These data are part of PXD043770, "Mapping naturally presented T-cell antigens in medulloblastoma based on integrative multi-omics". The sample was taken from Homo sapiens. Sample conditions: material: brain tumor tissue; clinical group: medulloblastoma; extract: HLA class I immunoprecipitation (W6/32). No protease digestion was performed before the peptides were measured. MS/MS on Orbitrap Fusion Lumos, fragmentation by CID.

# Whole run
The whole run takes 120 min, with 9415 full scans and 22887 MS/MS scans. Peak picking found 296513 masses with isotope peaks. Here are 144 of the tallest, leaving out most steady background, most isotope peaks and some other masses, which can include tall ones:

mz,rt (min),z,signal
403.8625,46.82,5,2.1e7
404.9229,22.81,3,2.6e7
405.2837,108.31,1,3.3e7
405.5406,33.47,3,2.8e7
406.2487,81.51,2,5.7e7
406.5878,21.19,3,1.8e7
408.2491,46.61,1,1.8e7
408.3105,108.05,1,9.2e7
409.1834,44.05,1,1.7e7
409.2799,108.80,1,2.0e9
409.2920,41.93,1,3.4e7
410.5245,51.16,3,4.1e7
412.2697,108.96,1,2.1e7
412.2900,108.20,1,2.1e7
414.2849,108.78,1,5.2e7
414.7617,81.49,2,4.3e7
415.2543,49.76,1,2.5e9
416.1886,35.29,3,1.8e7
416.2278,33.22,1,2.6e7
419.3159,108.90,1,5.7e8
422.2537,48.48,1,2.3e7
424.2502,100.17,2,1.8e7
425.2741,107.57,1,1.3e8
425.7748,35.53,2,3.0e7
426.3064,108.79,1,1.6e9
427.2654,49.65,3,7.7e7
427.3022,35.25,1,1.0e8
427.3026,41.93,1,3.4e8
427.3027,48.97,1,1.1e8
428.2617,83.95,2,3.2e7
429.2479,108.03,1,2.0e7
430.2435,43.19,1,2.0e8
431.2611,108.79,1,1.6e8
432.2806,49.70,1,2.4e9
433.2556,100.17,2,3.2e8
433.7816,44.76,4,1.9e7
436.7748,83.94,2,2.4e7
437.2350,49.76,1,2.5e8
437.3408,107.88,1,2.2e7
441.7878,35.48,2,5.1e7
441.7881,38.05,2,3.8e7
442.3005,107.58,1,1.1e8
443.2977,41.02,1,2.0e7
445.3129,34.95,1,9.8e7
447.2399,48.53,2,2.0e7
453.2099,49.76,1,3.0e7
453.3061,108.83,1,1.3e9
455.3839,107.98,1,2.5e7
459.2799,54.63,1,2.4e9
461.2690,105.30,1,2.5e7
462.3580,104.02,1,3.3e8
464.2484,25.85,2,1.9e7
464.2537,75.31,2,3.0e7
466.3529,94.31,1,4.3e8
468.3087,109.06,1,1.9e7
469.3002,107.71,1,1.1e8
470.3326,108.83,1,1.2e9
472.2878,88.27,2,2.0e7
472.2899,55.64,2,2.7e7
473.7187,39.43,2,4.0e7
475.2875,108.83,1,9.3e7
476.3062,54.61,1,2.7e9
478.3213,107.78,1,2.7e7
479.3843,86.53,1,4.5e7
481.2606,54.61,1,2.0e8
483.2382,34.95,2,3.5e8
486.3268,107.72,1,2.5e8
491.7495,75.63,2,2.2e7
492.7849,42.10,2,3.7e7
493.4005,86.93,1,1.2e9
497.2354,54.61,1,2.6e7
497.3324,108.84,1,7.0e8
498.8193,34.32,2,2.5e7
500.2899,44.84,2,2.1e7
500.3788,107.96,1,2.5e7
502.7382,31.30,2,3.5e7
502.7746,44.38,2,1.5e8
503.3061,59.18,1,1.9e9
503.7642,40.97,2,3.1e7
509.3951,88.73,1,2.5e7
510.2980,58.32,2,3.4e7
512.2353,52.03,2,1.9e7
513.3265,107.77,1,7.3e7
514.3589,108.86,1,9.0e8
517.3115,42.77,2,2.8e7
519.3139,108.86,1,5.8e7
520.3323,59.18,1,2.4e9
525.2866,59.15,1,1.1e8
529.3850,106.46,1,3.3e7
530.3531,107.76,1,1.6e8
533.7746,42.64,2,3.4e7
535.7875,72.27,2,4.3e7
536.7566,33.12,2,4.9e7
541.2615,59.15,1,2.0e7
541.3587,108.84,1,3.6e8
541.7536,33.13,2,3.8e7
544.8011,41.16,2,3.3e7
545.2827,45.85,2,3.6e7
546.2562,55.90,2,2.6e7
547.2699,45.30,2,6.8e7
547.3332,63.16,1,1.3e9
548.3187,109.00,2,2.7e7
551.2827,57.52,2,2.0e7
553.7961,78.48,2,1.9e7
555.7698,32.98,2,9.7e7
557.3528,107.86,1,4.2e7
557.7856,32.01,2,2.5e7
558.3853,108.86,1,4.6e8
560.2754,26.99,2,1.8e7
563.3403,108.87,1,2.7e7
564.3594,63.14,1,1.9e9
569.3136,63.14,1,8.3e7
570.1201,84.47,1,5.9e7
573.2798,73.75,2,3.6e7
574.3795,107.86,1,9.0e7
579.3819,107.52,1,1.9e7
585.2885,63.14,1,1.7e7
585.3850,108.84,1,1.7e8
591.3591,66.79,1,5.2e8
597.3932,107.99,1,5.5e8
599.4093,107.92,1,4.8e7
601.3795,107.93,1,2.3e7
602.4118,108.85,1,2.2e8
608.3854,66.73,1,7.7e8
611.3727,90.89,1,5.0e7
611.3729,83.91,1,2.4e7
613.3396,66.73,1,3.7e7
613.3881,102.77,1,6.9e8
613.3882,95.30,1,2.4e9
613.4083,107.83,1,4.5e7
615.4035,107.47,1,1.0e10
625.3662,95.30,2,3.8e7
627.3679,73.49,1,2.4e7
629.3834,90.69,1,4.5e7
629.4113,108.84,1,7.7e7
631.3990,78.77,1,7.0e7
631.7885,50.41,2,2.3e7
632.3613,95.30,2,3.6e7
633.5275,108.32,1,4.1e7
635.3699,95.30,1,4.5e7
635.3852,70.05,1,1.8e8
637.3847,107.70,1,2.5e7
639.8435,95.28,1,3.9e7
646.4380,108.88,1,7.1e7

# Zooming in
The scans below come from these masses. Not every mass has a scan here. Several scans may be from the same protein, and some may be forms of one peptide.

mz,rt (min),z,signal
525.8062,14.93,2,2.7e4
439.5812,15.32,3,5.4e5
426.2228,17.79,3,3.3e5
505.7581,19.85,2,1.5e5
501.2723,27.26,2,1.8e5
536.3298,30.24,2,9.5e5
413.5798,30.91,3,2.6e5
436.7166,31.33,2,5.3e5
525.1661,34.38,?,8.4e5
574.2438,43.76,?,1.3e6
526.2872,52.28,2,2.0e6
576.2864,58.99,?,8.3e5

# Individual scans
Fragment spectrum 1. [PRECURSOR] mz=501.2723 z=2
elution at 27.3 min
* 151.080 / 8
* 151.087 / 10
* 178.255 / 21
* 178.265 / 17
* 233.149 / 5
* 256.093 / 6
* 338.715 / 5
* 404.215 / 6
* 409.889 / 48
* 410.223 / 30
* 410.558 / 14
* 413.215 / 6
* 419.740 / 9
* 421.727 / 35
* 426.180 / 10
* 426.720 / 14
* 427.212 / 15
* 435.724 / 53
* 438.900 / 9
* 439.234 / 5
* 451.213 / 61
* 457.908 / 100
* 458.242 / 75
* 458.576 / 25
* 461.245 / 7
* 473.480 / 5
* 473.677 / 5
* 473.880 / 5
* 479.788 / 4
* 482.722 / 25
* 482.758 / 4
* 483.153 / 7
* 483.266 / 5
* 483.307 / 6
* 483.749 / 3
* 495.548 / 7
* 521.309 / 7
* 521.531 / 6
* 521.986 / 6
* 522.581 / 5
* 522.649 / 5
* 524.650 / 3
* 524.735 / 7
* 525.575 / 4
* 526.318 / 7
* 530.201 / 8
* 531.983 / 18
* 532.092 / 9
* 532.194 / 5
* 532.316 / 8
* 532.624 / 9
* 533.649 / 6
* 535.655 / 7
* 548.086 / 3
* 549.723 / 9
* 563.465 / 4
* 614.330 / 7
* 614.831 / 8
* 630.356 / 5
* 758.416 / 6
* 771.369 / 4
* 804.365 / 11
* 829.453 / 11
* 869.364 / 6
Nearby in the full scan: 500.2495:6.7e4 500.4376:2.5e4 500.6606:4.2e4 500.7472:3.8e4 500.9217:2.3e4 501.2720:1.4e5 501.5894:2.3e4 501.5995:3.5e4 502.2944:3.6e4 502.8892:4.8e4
Fragment annotation: y_5 = 630.356 | y_6 = 758.416 | y_7 = 829.453 | b_7 = 771.369 | b_8^2+ = 435.724 | b_8-H2O^2+ = 426.720 | b_8-NH3^2+ = 427.212
What it could be:
1. TAAQERNVL	90%

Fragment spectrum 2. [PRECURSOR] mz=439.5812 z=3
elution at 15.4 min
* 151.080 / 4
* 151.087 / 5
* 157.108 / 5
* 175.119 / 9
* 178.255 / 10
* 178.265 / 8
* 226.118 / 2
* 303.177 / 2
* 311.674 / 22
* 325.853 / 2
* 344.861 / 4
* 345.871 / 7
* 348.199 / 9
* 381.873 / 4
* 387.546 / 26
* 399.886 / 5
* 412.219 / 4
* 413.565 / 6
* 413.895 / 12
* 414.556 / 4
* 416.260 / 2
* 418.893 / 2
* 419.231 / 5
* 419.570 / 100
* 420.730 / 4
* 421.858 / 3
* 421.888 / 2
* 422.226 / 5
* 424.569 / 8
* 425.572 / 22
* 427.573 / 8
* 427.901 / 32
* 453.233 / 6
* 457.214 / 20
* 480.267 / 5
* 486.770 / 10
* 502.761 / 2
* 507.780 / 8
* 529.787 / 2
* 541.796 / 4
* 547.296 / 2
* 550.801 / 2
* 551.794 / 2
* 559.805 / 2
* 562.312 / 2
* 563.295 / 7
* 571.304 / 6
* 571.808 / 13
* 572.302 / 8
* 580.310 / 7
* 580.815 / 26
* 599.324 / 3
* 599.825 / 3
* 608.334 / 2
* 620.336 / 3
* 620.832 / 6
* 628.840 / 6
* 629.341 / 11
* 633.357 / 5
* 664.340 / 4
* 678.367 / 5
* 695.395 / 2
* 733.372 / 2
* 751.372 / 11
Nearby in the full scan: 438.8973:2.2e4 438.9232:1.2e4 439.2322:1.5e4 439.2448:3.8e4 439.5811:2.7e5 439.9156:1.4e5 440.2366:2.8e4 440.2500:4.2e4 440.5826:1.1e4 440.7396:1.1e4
Fragment annotation: y_1 = 175.119 | y_2 = 303.177 | y_4^2+ = 311.674 | y_5 = 751.372 | y_7^2+ = 453.233 | y_9^2+ = 580.815 | y_9^3+ = 387.546 | b_6 = 695.395 | b_6^2+ = 348.199 | b_8^2+ = 507.780 | b_9^2+ = 571.808 | y_1-H2O = 157.108 | y_5-H2O = 733.372 | y_9-NH3^2+ = 572.302 | b_6-NH3 = 678.367 | b_7-H2O^2+ = 420.730 | b_9-NH3^2+ = 563.295
What it could be:
1. RVRPGEYRQR	99%

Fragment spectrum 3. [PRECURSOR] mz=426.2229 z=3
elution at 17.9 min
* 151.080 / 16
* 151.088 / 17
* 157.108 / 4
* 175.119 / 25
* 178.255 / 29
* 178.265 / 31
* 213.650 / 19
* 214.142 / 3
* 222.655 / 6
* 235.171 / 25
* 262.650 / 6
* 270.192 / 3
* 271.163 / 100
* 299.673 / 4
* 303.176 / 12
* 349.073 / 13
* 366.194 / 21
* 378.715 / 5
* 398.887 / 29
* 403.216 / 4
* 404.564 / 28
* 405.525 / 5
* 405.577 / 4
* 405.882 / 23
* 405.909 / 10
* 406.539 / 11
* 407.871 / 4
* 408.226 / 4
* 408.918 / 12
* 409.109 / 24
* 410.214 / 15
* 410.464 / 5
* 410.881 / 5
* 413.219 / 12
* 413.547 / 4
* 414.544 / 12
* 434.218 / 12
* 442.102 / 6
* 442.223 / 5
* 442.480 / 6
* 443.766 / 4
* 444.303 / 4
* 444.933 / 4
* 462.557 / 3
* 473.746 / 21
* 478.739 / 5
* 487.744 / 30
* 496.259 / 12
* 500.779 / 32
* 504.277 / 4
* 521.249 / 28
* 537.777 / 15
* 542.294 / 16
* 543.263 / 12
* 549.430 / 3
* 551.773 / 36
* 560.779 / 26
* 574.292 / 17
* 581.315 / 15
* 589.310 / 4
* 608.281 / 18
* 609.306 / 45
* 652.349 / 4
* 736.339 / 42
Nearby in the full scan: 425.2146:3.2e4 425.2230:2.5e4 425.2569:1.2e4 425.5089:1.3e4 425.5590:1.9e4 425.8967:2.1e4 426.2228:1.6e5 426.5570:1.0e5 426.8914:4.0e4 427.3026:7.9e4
Fragment annotation: y_1 = 175.119 | y_2 = 303.176 | y_3 = 434.218 | y_4 = 521.249 | y_5 = 608.281 | y_7 = 736.339 | y_10^2+ = 560.779 | b_2 = 270.192 | b_3^2+ = 213.650 | b_4^2+ = 271.163 | b_5^2+ = 299.673 | b_9^2+ = 487.744 | b_10^2+ = 551.773 | y_1-H2O = 157.108 | b_4-NH3^2+ = 262.650 | b_5-NH3 = 581.315 | b_6-NH3 = 652.349 | b_8-H2O^2+ = 413.219 | b_9-H2O^2+ = 478.739 | b_10-NH3^2+ = 543.263
What it could be:
1. RLRDGASSMQR	99%

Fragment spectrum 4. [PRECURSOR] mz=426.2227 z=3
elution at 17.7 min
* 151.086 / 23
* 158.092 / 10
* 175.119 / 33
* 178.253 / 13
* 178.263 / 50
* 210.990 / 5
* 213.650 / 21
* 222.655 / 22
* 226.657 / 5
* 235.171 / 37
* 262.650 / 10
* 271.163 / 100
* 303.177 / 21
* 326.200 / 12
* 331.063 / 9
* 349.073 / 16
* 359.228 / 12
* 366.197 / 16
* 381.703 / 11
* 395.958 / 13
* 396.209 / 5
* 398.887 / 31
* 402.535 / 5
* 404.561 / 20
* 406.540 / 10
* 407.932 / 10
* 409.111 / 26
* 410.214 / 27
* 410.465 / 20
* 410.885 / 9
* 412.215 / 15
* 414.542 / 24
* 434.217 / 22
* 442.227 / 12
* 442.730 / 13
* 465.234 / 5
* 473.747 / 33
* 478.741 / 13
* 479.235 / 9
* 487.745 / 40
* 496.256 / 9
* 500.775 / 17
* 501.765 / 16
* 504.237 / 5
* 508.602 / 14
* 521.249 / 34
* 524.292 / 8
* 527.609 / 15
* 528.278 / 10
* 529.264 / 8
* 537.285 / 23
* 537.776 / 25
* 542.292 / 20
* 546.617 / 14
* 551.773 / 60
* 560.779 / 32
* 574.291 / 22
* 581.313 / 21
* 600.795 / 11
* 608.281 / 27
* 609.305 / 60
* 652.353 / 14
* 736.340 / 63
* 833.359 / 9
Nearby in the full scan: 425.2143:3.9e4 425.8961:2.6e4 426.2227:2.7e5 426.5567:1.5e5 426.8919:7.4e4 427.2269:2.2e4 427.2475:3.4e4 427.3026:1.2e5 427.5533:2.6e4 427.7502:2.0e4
Same precursor as scan 3 and at about the same time. Shared peaks include scan 3's b_10^2+, y_1, y_2, y_3, y_4, y_5, y_7 and y_10^2+.
Fragment annotation: y_1 = 175.119 | y_2 = 303.177 | y_3 = 434.217 | y_4 = 521.249 | y_5 = 608.281 | y_7 = 736.340 | y_9^2+ = 504.237 | y_10^2+ = 560.779 | b_3^2+ = 213.650 | b_4^2+ = 271.163 | b_9^2+ = 487.745 | b_10^2+ = 551.773 | y_1-NH3 = 158.092 | y_8-H2O = 833.359 | b_4-NH3 = 524.292 | b_4-NH3^2+ = 262.650 | b_5-NH3 = 581.313 | b_6-NH3 = 652.353 | b_9-H2O^2+ = 478.741 | b_9-NH3^2+ = 479.235
What it could be:
1. RLRDGASSMQR	99%

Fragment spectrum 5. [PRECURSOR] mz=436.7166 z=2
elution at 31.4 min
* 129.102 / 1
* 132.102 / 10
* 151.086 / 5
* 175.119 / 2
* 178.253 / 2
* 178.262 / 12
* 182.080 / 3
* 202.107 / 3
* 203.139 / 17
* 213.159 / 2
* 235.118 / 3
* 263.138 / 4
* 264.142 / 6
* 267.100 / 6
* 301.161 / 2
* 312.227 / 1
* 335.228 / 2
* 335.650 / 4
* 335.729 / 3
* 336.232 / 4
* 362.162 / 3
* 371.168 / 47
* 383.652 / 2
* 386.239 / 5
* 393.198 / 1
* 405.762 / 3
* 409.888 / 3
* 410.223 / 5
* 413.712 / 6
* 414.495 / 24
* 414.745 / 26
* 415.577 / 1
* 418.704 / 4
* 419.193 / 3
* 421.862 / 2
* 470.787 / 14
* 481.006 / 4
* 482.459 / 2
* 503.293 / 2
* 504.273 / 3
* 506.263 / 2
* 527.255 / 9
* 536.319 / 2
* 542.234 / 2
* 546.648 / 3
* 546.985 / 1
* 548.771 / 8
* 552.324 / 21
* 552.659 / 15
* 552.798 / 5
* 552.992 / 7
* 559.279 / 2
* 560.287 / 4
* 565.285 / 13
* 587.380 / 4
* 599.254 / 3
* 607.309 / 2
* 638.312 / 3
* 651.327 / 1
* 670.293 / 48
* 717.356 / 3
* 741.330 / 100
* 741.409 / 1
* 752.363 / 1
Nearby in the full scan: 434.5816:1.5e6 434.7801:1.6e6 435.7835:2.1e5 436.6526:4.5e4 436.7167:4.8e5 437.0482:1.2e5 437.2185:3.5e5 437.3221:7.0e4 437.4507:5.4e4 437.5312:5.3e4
Fragment annotation: y_1 = 132.102 | y_2 = 203.139 | y_7 = 638.312 | b_2 = 235.118 | b_5 = 542.234 | b_6 = 599.254 | b_7 = 670.293 | b_7^2+ = 335.650 | b_8 = 741.330 | b_8^2+ = 371.168 | y_8-H2O = 717.356 | b_8-H2O^2+ = 362.162
What it could be:
1. HPSGYGAAL	99%

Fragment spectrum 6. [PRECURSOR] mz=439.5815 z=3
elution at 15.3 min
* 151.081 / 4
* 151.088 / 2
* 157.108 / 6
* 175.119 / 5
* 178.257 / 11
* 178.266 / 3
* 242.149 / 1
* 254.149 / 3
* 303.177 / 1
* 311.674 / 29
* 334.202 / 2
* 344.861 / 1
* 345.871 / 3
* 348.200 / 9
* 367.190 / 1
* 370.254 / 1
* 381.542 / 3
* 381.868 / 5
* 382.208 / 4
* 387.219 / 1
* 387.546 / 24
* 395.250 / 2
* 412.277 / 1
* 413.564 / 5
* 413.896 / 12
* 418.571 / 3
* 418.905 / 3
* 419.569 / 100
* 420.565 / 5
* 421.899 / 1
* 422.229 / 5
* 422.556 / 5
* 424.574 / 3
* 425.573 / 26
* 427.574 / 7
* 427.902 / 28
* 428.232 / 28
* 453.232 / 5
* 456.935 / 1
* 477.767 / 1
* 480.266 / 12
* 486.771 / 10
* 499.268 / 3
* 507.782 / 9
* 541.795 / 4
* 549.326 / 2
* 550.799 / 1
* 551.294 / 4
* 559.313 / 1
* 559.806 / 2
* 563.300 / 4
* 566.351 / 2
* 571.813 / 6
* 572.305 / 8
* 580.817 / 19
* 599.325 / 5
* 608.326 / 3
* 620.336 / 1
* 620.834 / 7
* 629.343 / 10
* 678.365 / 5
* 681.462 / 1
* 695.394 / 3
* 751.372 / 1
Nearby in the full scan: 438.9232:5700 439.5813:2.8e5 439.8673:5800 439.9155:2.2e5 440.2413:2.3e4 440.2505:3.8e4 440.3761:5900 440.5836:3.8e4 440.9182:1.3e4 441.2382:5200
The same precursor as scan 2 and at about the same time. Recurring here: that scan's b_8^2+, b_9^2+, y_1, y_2, y_4^2+, y_7^2+, y_9^2+ and y_9^3+.
Fragment annotation: y_1 = 175.119 | y_2 = 303.177 | y_4^2+ = 311.674 | y_7^2+ = 453.232 | y_9^2+ = 580.817 | y_9^3+ = 387.546 | b_3 = 412.277 | b_5 = 566.351 | b_6 = 695.394 | b_6^2+ = 348.200 | b_8^2+ = 507.782 | b_9^2+ = 571.813 | y_1-H2O = 157.108 | y_5-H2O^2+ = 367.190 | y_9-NH3^2+ = 572.305 | b_3-NH3 = 395.250 | b_5-NH3 = 549.326 | b_6-NH3 = 678.365 | b_8-NH3^2+ = 499.268 | b_9-NH3^2+ = 563.300
What it could be:
1. RVRPGEYRQR	99%

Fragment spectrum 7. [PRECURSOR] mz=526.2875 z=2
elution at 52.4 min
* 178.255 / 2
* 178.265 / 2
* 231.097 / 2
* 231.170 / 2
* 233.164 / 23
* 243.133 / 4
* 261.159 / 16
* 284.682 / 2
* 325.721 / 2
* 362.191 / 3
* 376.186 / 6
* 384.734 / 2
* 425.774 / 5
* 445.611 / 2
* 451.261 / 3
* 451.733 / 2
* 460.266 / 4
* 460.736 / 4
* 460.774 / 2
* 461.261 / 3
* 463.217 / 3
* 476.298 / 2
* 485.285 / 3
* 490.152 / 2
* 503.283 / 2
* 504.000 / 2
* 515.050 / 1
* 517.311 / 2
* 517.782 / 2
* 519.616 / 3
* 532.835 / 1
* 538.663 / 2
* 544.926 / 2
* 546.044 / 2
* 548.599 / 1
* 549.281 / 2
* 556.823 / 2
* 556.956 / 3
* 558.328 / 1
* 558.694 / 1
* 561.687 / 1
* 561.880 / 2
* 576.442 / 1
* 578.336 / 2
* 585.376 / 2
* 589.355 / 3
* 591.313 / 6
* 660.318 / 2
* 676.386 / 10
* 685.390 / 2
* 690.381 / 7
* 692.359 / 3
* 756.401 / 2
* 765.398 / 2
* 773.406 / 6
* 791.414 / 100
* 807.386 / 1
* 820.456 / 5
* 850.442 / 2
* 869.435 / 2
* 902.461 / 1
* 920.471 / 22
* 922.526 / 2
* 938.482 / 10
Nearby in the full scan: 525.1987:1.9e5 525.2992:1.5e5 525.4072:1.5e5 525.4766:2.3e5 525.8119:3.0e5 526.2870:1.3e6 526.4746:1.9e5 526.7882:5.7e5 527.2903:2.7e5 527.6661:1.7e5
Fragment annotation: y_3 = 362.191 | y_4 = 461.261 | y_5 = 589.355 | y_6 = 676.386 | y_8 = 938.482 | b_2 = 261.159 | b_3 = 376.186 | b_4 = 463.217 | b_5 = 591.313 | b_6 = 690.381 | b_8 = 920.471 | b_8^2+ = 460.736 | y_2-H2O = 243.133 | b_8-H2O = 902.461 | b_8-H2O^2+ = 451.733 | a_2 = 233.164 | int TE = 231.097
What it could be:
1. IFDSKVTEI	99%

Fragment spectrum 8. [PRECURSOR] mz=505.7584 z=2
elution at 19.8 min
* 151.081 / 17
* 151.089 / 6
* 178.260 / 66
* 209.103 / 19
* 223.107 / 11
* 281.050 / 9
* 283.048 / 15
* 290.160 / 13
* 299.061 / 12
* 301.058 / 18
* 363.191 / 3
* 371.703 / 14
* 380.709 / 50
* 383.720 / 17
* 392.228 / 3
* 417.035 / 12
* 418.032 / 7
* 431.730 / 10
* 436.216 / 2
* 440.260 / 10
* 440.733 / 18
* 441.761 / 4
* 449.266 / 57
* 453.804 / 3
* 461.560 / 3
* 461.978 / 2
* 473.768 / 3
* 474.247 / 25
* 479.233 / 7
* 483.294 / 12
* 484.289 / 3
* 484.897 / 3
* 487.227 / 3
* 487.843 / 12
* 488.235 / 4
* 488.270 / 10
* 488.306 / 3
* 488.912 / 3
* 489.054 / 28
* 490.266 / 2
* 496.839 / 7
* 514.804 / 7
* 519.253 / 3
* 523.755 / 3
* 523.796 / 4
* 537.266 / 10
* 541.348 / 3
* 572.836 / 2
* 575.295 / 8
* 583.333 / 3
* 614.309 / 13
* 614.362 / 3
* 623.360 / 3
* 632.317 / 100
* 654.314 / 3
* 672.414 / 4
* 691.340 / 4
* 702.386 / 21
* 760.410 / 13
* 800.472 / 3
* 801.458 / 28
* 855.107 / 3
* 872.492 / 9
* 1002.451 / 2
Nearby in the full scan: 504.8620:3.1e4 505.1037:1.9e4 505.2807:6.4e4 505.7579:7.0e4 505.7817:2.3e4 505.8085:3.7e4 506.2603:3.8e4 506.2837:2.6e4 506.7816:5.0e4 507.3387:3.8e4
Fragment annotation: y_4 = 474.247 | y_5 = 575.295 | y_6 = 632.317 | y_7 = 760.410 | y_7^2+ = 380.709 | b_4 = 436.216 | b_5 = 537.266 | y_6-H2O = 614.309 | y_7-H2O^2+ = 371.703 | b_5-H2O = 519.253 | a_2 = 223.107
What it could be:
1. SYKGTPAMR	99%

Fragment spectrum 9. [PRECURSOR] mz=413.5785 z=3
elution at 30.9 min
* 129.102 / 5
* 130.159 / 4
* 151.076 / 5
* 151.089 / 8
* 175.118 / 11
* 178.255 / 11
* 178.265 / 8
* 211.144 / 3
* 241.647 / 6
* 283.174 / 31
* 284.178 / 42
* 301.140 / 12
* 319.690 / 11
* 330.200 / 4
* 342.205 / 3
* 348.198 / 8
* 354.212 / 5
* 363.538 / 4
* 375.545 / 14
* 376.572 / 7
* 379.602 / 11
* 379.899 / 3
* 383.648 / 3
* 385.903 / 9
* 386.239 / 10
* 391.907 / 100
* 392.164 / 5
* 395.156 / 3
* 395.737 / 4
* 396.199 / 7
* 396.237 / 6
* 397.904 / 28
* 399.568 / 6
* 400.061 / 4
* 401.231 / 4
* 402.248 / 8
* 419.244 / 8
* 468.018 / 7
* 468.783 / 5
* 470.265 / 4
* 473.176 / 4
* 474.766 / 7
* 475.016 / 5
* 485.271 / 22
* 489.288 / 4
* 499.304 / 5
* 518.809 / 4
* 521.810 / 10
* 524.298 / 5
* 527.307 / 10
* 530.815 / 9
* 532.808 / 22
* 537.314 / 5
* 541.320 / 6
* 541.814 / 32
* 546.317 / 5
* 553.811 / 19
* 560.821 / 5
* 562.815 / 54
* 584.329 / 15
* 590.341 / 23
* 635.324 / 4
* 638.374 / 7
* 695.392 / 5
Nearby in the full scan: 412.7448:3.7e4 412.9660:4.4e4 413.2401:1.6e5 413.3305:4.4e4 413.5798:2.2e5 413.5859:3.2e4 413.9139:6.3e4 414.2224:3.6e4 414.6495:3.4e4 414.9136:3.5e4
Fragment annotation: y_1 = 175.118 | y_3 = 402.248 | y_8^2+ = 485.271 | y_9^2+ = 541.814 | b_4 = 527.307 | b_5 = 584.329 | b_7^2+ = 419.244 | b_8^2+ = 468.783 | b_9^2+ = 532.808 | y_4-NH3 = 541.320 | y_5-NH3 = 638.374 | y_5-NH3^2+ = 319.690 | y_6-NH3 = 695.392 | y_6-NH3^2+ = 348.198 | b_9-NH3^2+ = 524.298
What it could be:
1. RLWAGPRVQR	99%

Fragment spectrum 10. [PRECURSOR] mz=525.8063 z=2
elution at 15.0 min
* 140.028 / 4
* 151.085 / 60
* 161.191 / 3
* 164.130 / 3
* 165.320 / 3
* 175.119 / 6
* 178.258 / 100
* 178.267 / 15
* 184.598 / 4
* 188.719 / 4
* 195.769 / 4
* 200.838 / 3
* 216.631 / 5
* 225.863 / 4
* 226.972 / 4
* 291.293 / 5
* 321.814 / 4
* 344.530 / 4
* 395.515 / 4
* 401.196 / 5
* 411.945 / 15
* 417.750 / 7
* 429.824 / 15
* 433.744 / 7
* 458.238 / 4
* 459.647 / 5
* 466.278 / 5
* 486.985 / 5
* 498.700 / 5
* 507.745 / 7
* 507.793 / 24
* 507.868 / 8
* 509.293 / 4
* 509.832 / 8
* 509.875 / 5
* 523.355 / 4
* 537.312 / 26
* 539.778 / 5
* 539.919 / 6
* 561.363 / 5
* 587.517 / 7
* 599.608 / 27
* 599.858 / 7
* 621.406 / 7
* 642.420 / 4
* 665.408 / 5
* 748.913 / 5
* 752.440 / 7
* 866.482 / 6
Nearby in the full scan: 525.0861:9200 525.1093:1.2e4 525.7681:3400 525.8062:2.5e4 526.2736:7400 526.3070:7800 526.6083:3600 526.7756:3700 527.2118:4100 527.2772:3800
Fragment annotation: y_1 = 175.119 | y_3 = 466.278 | y_4 = 537.312 | y_5 = 665.408 | y_6 = 752.440 | y_7 = 866.482 | y_7^2+ = 433.744
What it could be:
1. ALNSKAYKR	90%

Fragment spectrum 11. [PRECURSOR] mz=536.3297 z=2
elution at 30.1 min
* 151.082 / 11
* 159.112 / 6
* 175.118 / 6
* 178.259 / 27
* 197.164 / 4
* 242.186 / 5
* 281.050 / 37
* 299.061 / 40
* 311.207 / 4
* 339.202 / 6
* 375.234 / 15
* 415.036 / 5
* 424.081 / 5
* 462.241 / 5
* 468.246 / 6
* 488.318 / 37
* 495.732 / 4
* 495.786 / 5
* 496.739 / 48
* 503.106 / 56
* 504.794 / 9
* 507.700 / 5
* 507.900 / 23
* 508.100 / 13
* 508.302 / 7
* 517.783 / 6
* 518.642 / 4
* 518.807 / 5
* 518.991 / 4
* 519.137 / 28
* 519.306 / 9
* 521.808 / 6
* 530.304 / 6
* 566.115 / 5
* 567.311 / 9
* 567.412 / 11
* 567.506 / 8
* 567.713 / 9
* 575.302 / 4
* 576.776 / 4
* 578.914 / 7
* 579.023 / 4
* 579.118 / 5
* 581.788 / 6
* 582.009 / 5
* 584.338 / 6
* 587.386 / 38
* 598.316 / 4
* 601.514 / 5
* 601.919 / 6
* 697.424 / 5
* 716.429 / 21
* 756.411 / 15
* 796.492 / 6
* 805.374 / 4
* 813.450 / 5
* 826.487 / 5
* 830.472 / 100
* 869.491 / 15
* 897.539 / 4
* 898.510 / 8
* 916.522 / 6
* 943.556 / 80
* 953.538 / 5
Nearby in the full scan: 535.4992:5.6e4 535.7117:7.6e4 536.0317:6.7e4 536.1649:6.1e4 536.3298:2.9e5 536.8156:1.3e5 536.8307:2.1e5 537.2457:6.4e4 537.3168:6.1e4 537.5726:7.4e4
Fragment annotation: y_1 = 175.118 | y_3 = 375.234 | y_4 = 488.318 | y_5 = 587.386 | y_6 = 716.429 | y_7 = 830.472 | y_8 = 943.556 | b_2 = 242.186 | b_5 = 584.338 | b_6 = 697.424 | b_7 = 796.492 | b_8 = 897.539 | y_7-NH3 = 813.450 | b_3-NH3 = 339.202 | b_4-NH3 = 468.246 | b_5-NH3 = 567.311
What it could be:
1. KLNEVIVTR	99%

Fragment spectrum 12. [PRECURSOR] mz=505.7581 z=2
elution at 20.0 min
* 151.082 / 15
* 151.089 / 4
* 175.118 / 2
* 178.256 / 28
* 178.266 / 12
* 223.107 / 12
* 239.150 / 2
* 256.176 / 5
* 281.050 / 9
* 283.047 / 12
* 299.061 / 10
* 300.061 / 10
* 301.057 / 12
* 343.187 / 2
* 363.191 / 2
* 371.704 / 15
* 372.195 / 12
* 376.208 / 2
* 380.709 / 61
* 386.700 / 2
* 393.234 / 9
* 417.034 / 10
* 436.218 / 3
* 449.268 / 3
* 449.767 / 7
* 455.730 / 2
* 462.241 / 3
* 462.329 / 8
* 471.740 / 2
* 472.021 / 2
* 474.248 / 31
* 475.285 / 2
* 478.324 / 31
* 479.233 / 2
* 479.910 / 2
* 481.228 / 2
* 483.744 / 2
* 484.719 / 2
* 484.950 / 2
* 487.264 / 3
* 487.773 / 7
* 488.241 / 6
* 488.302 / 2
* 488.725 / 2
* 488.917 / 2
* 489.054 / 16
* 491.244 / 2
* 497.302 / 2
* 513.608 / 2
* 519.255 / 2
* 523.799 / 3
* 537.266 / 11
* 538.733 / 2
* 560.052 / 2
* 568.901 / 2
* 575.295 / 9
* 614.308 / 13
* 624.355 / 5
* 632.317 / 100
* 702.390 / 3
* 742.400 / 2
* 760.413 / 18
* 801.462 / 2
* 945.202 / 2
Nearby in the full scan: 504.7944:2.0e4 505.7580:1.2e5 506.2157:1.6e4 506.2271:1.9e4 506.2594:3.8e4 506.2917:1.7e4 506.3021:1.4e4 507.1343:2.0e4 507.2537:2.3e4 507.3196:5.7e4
The same precursor as scan 8 and at about the same time. Recurring here: scan 8's b_4, b_5, y_4, y_5, y_6, y_7 and y_7^2+.
Fragment annotation: y_1 = 175.118 | y_4 = 474.248 | y_5 = 575.295 | y_6 = 632.317 | y_7 = 760.413 | y_7^2+ = 380.709 | y_8^2+ = 462.241 | b_4 = 436.218 | b_5 = 537.266 | y_6-H2O = 614.308 | y_7-H2O = 742.400 | y_7-H2O^2+ = 371.704 | y_7-NH3^2+ = 372.195 | b_5-H2O = 519.255 | a_2 = 223.107
What it could be:
1. SYKGTPAMR	99%

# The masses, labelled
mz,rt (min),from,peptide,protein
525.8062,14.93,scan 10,ALNSKAYKR,SMARCA2
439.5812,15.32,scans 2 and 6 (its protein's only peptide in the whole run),RVRPGEYRQR,RLIM (rests on one peptide)
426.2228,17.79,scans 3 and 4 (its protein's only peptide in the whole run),RLRDGASSMQR,RIPOR3 (rests on one peptide)
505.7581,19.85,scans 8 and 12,SYKGTPAMR,SMARCA2
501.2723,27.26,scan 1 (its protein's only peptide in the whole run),TAAQERNVL,MON1B (rests on one peptide)
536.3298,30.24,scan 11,KLNEVIVTR,SLC12A4
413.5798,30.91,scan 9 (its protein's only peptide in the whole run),RLWAGPRVQR,KMT2B (rests on one peptide)
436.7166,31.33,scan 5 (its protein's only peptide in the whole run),HPSGYGAAL,NFATC1 (rests on one peptide)
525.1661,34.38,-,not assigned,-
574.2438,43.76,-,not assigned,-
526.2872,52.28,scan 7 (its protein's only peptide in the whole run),IFDSKVTEI,ECT2 (rests on one peptide)
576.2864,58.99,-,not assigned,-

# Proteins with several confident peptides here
- Scans 8, 10 and 12: 2 peptides of SWI/SNF-related matrix-associated actin-dependent regulator of chromatin subfamily A member 2 (SMARCA2, P51531). These scans cover residues 409-417 and 803-811 of its 1590 residues.